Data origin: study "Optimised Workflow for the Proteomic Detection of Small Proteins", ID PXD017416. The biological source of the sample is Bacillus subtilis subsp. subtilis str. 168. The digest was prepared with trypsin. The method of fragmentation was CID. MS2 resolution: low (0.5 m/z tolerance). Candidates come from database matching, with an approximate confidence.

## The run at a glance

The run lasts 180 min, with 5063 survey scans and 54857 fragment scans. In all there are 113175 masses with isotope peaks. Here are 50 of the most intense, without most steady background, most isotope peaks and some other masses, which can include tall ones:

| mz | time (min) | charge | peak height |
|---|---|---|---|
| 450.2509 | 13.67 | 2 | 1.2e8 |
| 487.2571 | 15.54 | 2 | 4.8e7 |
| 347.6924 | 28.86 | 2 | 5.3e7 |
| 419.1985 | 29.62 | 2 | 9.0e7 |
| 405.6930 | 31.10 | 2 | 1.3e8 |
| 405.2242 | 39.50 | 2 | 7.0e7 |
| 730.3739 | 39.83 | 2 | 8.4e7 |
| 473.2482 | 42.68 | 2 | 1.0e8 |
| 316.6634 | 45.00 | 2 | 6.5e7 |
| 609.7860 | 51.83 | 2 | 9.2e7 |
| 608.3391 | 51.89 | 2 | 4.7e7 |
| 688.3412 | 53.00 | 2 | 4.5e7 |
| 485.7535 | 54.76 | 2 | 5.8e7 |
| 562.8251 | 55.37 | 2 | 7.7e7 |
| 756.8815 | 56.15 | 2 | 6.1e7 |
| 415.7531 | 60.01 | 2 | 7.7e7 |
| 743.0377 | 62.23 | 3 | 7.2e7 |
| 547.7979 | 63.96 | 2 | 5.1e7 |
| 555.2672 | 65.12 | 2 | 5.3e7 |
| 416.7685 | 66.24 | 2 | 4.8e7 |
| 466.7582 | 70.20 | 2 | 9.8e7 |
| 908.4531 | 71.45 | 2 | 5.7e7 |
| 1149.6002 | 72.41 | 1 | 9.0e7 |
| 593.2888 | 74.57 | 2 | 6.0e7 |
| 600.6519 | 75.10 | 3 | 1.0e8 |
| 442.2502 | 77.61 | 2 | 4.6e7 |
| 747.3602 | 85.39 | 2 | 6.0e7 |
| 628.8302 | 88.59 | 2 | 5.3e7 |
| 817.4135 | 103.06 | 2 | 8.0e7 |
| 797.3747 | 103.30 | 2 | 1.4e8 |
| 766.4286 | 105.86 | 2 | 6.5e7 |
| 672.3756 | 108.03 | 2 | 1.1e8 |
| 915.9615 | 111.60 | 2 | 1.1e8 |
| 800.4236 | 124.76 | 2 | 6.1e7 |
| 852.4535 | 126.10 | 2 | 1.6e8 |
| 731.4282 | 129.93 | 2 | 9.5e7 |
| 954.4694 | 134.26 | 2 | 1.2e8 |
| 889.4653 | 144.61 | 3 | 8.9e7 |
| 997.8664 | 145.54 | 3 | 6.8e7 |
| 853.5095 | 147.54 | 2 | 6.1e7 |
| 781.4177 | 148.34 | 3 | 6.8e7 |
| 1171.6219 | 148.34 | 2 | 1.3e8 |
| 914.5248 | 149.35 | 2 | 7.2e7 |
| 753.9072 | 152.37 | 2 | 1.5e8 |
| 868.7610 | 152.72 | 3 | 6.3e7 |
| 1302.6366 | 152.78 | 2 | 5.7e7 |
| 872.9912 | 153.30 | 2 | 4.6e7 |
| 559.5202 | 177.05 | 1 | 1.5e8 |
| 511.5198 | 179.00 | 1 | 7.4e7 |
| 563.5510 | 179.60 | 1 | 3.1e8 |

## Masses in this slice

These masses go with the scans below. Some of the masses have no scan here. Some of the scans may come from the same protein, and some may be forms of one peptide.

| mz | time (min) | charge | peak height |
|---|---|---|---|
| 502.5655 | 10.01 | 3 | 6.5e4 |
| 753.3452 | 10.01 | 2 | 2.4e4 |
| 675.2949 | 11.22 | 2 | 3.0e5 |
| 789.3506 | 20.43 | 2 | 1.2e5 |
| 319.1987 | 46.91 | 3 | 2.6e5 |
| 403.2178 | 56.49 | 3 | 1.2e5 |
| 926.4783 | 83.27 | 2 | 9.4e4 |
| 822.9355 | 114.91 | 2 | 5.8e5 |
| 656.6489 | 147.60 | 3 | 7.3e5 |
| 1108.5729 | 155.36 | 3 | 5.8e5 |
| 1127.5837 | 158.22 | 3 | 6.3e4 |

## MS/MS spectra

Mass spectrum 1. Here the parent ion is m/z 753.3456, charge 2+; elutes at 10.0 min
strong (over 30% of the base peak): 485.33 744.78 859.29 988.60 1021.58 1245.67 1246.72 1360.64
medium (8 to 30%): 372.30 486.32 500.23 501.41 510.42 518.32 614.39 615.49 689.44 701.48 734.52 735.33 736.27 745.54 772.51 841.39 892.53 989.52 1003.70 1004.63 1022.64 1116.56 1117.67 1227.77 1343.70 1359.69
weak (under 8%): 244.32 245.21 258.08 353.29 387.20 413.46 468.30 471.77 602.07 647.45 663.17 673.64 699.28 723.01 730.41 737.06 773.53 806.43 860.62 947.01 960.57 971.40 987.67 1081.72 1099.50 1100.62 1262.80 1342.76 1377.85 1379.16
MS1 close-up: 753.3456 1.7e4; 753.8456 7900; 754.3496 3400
Peptide matches:
#1 RVNDESASEQENK, almost certain
Source protein: UDP-N-acetylglucosamine 1-carboxyvinyltransferase 1 (murAA, P70965)
Peak assignments: y4+ (518.32), y5+ (647.45), y6+ (734.52), y8+ (892.53), y9+ (1021.58), b4+ (485.33), b5+ (614.39), b6+ (701.48), b7+ (772.51), b9+ (988.60), b10+ (1116.56), b11+ (1245.67), b12+ (1359.69), y2-NH3+ (244.32), y3-H2O+ (372.30), y4-NH3+ (501.41), y9-NH3+ (1004.63), b3-NH3+ (353.29), b4-NH3+ (468.30), b10-NH3+ (1099.50), b12-NH3+ (1342.76), a9+ (960.57), precursor-H2O++ (744.78), b4+ iso1 (486.32), b7+ iso1 (773.53), b9+ iso1 (989.52), y9+ iso1 (1022.64), b10-NH3+ iso1 (1100.62), b10+ iso1 (1117.67), b11+ iso1 (1246.72)

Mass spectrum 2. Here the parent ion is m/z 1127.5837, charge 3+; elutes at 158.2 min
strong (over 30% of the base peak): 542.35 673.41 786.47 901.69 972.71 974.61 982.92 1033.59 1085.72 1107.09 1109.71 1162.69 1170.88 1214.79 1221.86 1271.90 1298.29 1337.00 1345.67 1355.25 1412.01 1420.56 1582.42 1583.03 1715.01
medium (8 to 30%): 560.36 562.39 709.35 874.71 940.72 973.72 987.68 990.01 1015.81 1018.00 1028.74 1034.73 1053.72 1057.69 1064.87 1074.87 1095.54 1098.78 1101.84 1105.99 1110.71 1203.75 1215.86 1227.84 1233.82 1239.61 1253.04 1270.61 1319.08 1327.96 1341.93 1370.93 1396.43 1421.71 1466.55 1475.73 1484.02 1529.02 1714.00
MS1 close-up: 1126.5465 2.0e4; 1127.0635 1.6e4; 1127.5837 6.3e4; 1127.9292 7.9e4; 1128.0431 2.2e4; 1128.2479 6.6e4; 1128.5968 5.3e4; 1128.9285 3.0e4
Peptide matches:
#1 [Carbamidomethyl]-IYLDFPSVGATENLIMAAALAEGTTTLENVAK, about even
Source protein: UDP-N-acetylglucosamine 1-carboxyvinyltransferase 1 (murAA, P70965), if the peptide is right
Peak assignments: y5+ (560.36), y6+ (673.41), y10+ (1033.59), y11+ (1162.69), y12+ (1233.82), y27++ (1337.00), b4+ (562.39), b5+ (709.35), b11+ (1221.86), b18++ (982.92), b19++ (1018.00), b20++ (1074.87), b28++ (1475.73), b30++ (1582.42), y27-H2O++ (1327.96), b8-H2O+ (974.61), b26-H2O++ (1345.67), y10+ iso1 (1034.73)

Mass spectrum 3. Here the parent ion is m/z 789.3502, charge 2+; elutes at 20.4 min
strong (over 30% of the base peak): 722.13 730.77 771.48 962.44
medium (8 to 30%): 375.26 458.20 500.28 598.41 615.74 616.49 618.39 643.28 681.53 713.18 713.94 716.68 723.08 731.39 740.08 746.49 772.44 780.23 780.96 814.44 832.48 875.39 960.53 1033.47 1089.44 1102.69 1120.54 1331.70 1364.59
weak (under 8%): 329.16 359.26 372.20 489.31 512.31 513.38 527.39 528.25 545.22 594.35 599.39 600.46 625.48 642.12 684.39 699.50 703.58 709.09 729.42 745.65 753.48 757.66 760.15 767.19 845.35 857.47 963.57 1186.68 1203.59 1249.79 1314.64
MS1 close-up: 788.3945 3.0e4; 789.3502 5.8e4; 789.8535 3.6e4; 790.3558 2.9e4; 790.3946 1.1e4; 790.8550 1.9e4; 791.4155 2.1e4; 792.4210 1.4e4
Peptide matches:
#1 VNDESASEQENKEV, almost certain
Source protein: UDP-N-acetylglucosamine 1-carboxyvinyltransferase 1 (murAA, P70965)
Peak assignments: y3+ (375.26), y4+ (489.31), y5+ (618.39), y6+ (746.49), y7+ (875.39), y8+ (962.44), y9+ (1033.47), y10+ (1120.54), y11++ (625.48), y12+ (1364.59), y13++ (740.08), b3+ (329.16), b4+ (458.20), b5+ (545.22), b8+ (832.48), b9+ (960.53), b10+ (1089.44), b11+ (1203.59), b12+ (1331.70), y5-H2O+ (600.46), y6-NH3+ (729.42), y7-H2O+ (857.47), b5-H2O+ (527.39), b5-NH3+ (528.25), b6-H2O+ (598.41), b8-H2O+ (814.44), b12-NH3+ (1314.64), b13++ or y13-H2O++ (730.77), precursor-H2O++ (780.23), y8+ iso1 (963.57)

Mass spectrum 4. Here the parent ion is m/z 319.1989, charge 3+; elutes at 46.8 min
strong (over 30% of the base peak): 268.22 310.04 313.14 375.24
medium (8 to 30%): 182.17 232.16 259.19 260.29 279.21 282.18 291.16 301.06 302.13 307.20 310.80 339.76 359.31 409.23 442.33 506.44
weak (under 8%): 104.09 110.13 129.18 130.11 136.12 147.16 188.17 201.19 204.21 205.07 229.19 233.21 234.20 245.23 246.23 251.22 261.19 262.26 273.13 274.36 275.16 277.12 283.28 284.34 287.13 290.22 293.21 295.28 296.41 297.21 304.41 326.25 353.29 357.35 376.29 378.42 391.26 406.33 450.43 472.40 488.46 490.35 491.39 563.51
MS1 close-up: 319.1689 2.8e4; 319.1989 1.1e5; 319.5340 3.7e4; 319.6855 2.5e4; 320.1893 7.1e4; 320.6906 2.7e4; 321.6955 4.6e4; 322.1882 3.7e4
Peptide matches:
#1 ELKPIDIK, more likely than not
Source protein: UDP-N-acetylglucosamine 1-carboxyvinyltransferase 1 (murAA, P70965), if the peptide is right
Peak assignments: y1+ (147.16), y2+ (260.29), y3+ (375.24), y4+ (488.46), b5++ (291.16), b5-H2O++ (282.18), b6-H2O++ (339.76), precursor-H2O+++ (313.14), y3+ iso1 (376.29)

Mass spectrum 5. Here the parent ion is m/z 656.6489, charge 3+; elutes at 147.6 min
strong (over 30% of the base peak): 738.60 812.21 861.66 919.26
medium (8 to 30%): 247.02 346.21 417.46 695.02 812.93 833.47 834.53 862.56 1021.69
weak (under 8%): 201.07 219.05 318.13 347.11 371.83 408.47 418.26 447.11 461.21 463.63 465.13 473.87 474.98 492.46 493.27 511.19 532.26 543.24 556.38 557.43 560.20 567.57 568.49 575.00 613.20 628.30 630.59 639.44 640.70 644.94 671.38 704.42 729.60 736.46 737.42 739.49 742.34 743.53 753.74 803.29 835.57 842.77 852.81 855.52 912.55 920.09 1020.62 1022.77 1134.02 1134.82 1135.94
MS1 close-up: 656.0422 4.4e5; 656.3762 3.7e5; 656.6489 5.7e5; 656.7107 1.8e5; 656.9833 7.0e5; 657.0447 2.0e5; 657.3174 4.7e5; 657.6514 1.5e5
Peptide matches:
#1 MDVFSEYLAGIADPFHR, almost certain
Source protein: Intracellular iron chaperone frataxin (fra, Q797E6)
Peak assignments: y4+ (556.38), y6+ (742.34), y8+ (912.55), y9++ (492.46), y11++ (630.59), y12++ (695.02), y13++ (738.60), y14++ (812.21), y15++ (861.66), y16++ (919.26), b2+ (247.02), b3+ (346.21), a2+ (219.05), y4+ iso1 (557.43), y6+ iso1 (743.53)

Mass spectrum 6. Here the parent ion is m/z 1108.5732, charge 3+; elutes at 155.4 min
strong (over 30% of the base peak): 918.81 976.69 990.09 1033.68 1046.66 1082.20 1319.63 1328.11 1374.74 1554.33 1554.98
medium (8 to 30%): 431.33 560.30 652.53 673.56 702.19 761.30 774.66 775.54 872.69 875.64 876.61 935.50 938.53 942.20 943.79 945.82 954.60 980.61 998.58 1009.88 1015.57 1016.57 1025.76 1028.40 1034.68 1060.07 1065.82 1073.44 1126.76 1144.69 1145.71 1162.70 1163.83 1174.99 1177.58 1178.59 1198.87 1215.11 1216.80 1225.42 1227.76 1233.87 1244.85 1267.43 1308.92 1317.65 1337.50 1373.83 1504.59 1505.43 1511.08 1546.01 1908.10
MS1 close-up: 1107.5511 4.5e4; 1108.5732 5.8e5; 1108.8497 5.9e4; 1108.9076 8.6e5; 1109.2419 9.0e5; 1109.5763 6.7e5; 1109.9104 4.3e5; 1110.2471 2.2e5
Peptide matches:
#1 IYLDFPSVGATENLIMAAALAEGTTTLENVAK, highly likely
Source protein: UDP-N-acetylglucosamine 1-carboxyvinyltransferase 1 (murAA, P70965)
Peak assignments: y4+ (431.33), y5+ (560.30), y6+ (673.56), y7+ (774.66), y8+ (875.64), y9+ (976.69), y10+ (1033.68), y11+ (1162.70), y12+ (1233.87), y25++ (1244.85), b5+ (652.53), b8+ (935.50), b17++ (918.81), b23++ (1174.99), b24++ (1225.42), b29++ (1504.59), y11-H2O+ (1144.69), b19-H2O++ (980.61), b27-H2O++ (1373.83), y8+ iso1 (876.61), y10+ iso1 (1034.68)

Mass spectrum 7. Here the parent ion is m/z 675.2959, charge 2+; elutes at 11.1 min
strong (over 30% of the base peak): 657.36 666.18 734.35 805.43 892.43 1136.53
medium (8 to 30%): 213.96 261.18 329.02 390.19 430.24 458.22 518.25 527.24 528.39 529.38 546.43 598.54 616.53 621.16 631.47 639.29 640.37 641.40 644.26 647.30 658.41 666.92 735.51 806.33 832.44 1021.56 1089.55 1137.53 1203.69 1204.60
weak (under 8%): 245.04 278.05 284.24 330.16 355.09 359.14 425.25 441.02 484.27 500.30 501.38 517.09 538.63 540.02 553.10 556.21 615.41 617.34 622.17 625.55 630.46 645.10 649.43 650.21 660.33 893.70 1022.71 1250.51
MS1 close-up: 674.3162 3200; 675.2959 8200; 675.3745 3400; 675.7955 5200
Compared with scan 1, the neutral mass is about 156.10 Da lighter. The peaks in common include that scan's y4+, y5+, y6+, y8+ and y9+. Moved by the same mass: that scan's b5+ to 458.22 (b4+ here), b9+ to 832.44 (b8+ here), b11+ to 1089.55 (b10+ here).
Peptide matches:
#1 VNDESASEQENK, almost certain
Source protein: UDP-N-acetylglucosamine 1-carboxyvinyltransferase 1 (murAA, P70965)
Peak assignments: y2+ (261.18), y3+ (390.19), y4+ (518.25), y5+ (647.30), y6+ (734.35), y7+ (805.43), y8+ (892.43), y9+ (1021.56), y10+ (1136.53), y11+ (1250.51), b4+ (458.22), b8+ (832.44), b10+ (1089.55), y4-H2O+ (500.30), y4-NH3+ (501.38), b5-H2O+ (527.24), a4+ (430.24), precursor-H2O++ (666.18), y6+ iso1 (735.51), y7+ iso1 (806.33), y9+ iso1 (1022.71), y10+ iso1 (1137.53)

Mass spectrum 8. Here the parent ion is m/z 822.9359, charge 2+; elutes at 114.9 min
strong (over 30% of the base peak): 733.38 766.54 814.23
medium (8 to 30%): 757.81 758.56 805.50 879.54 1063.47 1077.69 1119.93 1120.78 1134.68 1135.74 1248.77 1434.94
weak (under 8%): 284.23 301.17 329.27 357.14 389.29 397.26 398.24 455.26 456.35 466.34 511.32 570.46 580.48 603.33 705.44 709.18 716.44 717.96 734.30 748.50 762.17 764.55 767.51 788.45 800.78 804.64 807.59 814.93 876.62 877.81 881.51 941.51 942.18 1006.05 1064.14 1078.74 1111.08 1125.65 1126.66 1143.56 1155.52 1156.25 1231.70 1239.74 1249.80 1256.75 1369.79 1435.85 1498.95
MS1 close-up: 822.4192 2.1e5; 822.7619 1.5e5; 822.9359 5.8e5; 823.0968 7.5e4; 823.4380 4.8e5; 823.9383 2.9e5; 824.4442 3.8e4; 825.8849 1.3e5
Peptide matches:
#1 IPWNGPVDYTLLEK, almost certain
Source protein: Intracellular iron chaperone frataxin (fra, Q797E6)
Peak assignments: y3+ (389.29), y5+ (603.33), y6+ (766.54), y7+ (881.51), y9+ (1077.69), y10+ (1134.68), y11+ (1248.77), y12+ (1434.94), y12++ (717.96), b3+ (397.26), b4+ (511.32), b7+ (764.55), b8+ (879.54), b10+ (1143.56), b11+ (1256.75), b12+ (1369.79), b13+ (1498.95), y6-H2O+ (748.50), y11-NH3+ (1231.70), b10-H2O+ (1125.65), b11-NH3+ (1239.74), precursor-H2O++ (814.23), y6+ iso1 (767.51), y9+ iso1 (1078.74), y10+ iso1 (1135.74), y11+ iso1 (1249.80), y12+ iso1 (1435.85)

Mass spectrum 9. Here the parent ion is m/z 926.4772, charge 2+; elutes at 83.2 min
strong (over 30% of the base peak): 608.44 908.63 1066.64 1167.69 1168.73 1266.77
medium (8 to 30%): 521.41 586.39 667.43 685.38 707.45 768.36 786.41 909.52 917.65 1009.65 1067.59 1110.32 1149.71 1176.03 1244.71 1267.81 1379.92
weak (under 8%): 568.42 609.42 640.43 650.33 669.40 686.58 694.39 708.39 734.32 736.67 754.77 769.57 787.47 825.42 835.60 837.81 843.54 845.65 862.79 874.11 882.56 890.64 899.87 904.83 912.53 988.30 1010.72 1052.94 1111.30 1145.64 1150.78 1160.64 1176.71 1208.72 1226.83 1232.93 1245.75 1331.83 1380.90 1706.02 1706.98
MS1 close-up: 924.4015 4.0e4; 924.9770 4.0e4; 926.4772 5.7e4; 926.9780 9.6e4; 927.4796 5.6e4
Peptide matches:
#1 AGSEQLVTGSSQVSGGLFK, almost certain
Source protein: Uncharacterized protein YhgE (yhgE, P32399)
Peak assignments: y5+ (521.41), y6+ (608.44), y7+ (707.45), y8+ (835.60), y10+ (1009.65), y11+ (1066.64), y12+ (1167.69), y13+ (1266.77), y14+ (1379.92), b6+ (586.39), b7+ (685.38), b8+ (786.41), b9+ (843.54), b12+ (1145.64), b13+ (1244.71), b14+ (1331.83), y12-H2O+ (1149.71), b6-H2O+ (568.42), b7-H2O+ (667.43), b8-H2O+ (768.36), b9-H2O+ (825.42), b10-H2O+ (912.53), b13-H2O+ (1226.83), precursor-H2O++ (917.65), y6+ iso1 (609.42), b7+ iso1 (686.58), y7+ iso1 (708.39), b8+ iso1 (787.47), y10+ iso1 (1010.72), y11+ iso1 (1067.59), y12-H2O+ iso1 (1150.78), y12+ iso1 (1168.73), b13+ iso1 (1245.75), y13+ iso1 (1267.81), y14+ iso1 (1380.90)

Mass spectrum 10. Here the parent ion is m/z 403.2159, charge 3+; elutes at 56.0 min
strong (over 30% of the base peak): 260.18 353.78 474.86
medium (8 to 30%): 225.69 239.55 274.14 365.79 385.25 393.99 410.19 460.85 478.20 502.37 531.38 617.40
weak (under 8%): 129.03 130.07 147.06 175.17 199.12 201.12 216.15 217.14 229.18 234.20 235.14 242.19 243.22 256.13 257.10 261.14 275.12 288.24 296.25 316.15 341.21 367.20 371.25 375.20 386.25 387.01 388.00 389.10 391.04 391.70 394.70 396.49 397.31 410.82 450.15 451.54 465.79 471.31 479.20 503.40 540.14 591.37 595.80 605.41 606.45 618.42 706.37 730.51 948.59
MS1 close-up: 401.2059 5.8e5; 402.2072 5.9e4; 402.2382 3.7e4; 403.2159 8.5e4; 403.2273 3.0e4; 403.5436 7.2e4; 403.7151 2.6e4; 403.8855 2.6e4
Peptide matches:
#1 MKQM[Oxidation]QREIK, less likely
Source protein: Transglycosylase (J5227_21545, A0A8I1WJW1), if the peptide is right
Peak assignments: y1+ (147.06), b6++ (410.19), b8++ (531.38), y8-H2O+++ (353.78), y2+ or b2+ (260.18), b6+++ or y6+++ (274.14), y7++ or b7++ (474.86)

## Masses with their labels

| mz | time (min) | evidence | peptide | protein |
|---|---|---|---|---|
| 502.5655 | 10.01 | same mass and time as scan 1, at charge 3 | RVNDESASEQENK | murAA |
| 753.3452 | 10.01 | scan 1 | RVNDESASEQENK | murAA |
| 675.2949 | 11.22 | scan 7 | VNDESASEQENK | murAA |
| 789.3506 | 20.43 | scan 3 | VNDESASEQENKEV | murAA |
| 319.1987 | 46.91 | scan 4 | ELKPIDIK (uncertain) | murAA, if the peptide is right |
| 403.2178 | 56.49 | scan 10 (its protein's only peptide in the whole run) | MKQM[Oxidation]QREIK (only a guess) | Transglycosylase (A0A8I1WJW1), if the peptide is right (rests on one peptide) |
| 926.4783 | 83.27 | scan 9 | AGSEQLVTGSSQVSGGLFK | yhgE |
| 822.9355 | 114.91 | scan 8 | IPWNGPVDYTLLEK | fra |
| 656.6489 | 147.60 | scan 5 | MDVFSEYLAGIADPFHR | fra |
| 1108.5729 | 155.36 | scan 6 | IYLDFPSVGATENLIMAAALAEGTTTLENVAK | murAA |
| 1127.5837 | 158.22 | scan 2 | [Carbamidomethyl]-IYLDFPSVGATENLIMAAALAEGTTTLENVAK (only a guess) | murAA, if the peptide is right |

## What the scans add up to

- Scans 1, 3, 6 and 7: 4 peptides of UDP-N-acetylglucosamine 1-carboxyvinyltransferase 1 (murAA, P70965). These scans cover residues 158-189 and 416-430 of its 436 residues. Scans 2 and 4 may belong here too.
- Scans 5 and 8: 2 peptides of Intracellular iron chaperone frataxin (fra, Q797E6). These scans cover residues 1-17 and 92-105 of its 123 residues.